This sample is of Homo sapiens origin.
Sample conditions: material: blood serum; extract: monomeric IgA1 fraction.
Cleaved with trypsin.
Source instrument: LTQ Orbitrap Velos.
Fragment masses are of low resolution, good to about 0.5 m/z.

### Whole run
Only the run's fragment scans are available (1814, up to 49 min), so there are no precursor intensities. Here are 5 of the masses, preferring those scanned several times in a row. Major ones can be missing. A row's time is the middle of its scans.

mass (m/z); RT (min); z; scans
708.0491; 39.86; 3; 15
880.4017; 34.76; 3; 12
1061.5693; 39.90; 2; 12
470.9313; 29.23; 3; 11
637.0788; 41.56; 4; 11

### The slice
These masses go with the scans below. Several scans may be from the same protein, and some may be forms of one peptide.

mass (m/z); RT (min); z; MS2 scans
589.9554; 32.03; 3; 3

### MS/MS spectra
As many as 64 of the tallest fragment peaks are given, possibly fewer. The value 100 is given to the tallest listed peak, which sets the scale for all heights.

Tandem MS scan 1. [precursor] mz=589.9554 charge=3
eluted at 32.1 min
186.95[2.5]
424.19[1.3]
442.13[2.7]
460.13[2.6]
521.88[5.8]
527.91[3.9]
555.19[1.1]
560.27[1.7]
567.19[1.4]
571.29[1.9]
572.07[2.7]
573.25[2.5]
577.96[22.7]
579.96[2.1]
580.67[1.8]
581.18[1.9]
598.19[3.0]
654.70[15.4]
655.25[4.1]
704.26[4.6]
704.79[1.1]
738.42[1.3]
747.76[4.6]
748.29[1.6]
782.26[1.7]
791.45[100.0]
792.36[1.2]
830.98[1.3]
Fragment ions: y11++ = 598.19; y12++ = 654.70; y13++ = 704.26; y14++ = 747.76; y15++ = 791.45; y15+++ = 527.91; b5 = 460.13
Likeliest peptide: SVSSVLPGCAEPWNHGK
Confidence: 0.90

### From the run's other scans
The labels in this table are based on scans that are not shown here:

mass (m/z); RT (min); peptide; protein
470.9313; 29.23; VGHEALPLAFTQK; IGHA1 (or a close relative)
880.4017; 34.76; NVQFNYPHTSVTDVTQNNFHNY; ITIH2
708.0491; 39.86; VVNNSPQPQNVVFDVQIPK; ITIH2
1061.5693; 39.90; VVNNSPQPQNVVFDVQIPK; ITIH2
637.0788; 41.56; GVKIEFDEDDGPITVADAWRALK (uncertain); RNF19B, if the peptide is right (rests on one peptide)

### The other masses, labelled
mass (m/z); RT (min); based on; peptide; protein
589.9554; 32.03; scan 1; SVSSVLPGCAEPWNHGK; IGHA1